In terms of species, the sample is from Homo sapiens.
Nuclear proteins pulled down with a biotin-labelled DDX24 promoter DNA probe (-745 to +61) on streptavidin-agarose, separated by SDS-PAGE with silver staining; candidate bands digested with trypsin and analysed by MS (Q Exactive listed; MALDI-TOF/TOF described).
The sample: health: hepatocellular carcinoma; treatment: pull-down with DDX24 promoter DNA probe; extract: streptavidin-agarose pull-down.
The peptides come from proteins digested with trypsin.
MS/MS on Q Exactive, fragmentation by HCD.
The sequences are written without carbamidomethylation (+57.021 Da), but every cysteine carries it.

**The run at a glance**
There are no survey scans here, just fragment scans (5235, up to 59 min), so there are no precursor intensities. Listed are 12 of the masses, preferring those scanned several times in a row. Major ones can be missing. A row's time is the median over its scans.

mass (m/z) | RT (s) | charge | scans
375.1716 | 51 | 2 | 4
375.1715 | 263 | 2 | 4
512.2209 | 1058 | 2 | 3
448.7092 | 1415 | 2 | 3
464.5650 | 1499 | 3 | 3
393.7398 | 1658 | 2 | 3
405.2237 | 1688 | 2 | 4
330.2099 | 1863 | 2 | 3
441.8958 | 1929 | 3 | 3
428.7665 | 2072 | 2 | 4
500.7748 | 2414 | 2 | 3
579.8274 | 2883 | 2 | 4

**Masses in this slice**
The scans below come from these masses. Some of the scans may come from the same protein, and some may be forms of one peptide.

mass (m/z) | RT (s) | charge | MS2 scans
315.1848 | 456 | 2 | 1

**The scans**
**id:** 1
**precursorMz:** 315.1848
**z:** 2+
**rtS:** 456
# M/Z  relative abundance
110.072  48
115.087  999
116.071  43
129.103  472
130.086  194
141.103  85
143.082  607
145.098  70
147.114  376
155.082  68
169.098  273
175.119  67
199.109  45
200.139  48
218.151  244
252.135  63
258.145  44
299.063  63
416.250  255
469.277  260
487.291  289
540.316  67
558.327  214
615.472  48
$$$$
Peaks accounted for: 147.114: y1 +K, 218.151: y2 +A, 416.250: y4 +TP, 487.291: y5 +A, 558.327: y6 +A, 143.082: b2 +AA, 129.103: y1-H2O, 130.086: y1-NH3, 200.139: y2-H2O, 469.277: y5-H2O, 540.316: y6-H2O, 115.087: a2, 141.103: int PA-CO, 169.098: int PA, 199.109: int TP
Best candidate: AAATPAK
Confidence: 0.98
Alternatives: none close
Protein: Nucleolin (NCL, P19338)

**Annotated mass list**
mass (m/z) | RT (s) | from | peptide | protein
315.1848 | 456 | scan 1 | AAATPAK | NCL